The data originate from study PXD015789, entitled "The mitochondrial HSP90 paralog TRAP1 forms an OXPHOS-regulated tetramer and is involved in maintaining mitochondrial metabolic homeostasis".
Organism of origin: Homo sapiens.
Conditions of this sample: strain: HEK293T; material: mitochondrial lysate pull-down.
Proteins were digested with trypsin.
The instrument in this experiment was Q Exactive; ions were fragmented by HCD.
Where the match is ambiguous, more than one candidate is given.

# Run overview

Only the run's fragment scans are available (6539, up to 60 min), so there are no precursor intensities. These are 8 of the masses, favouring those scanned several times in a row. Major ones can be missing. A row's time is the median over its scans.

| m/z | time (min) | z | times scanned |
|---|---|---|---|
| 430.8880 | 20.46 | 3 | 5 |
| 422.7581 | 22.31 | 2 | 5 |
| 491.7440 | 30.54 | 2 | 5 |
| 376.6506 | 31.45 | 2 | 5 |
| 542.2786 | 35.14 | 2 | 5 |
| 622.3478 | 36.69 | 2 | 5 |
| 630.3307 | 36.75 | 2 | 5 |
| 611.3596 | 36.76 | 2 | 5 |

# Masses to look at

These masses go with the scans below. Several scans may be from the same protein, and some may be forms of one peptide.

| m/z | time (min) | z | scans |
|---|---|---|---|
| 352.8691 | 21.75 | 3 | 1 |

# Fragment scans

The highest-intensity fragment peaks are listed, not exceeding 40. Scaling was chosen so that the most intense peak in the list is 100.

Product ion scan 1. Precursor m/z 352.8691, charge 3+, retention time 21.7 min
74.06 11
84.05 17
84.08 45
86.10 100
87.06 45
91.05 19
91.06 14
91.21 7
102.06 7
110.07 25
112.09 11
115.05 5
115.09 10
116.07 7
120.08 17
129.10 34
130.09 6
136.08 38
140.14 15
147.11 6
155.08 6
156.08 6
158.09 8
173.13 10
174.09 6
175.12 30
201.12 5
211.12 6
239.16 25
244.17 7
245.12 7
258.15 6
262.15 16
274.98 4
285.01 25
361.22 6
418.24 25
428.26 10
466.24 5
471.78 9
Fragment matches:
y1 +R 175.12
y2 +S 262.15
y3 +V 361.22
y4 +G 418.24
y5²⁺ +P 258.15
y8²⁺ +ARL 428.26
y9²⁺ +S 471.78
y1-NH3 158.09
a1 87.06
a2 174.09
a3 245.12
internal-PG 155.08
L/I immonium 86.10
R-NH3 immonium 112.09
Hits:
  NSARLPGVSR (secure, 99%)
Source protein: Keratin, type II cytoskeletal 6A (KRT6A, P02538) (or a close relative), a common contaminant

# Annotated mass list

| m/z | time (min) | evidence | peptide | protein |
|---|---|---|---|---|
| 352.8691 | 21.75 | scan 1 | NSARLPGVSR | KRT6A (or a close relative), a contaminant |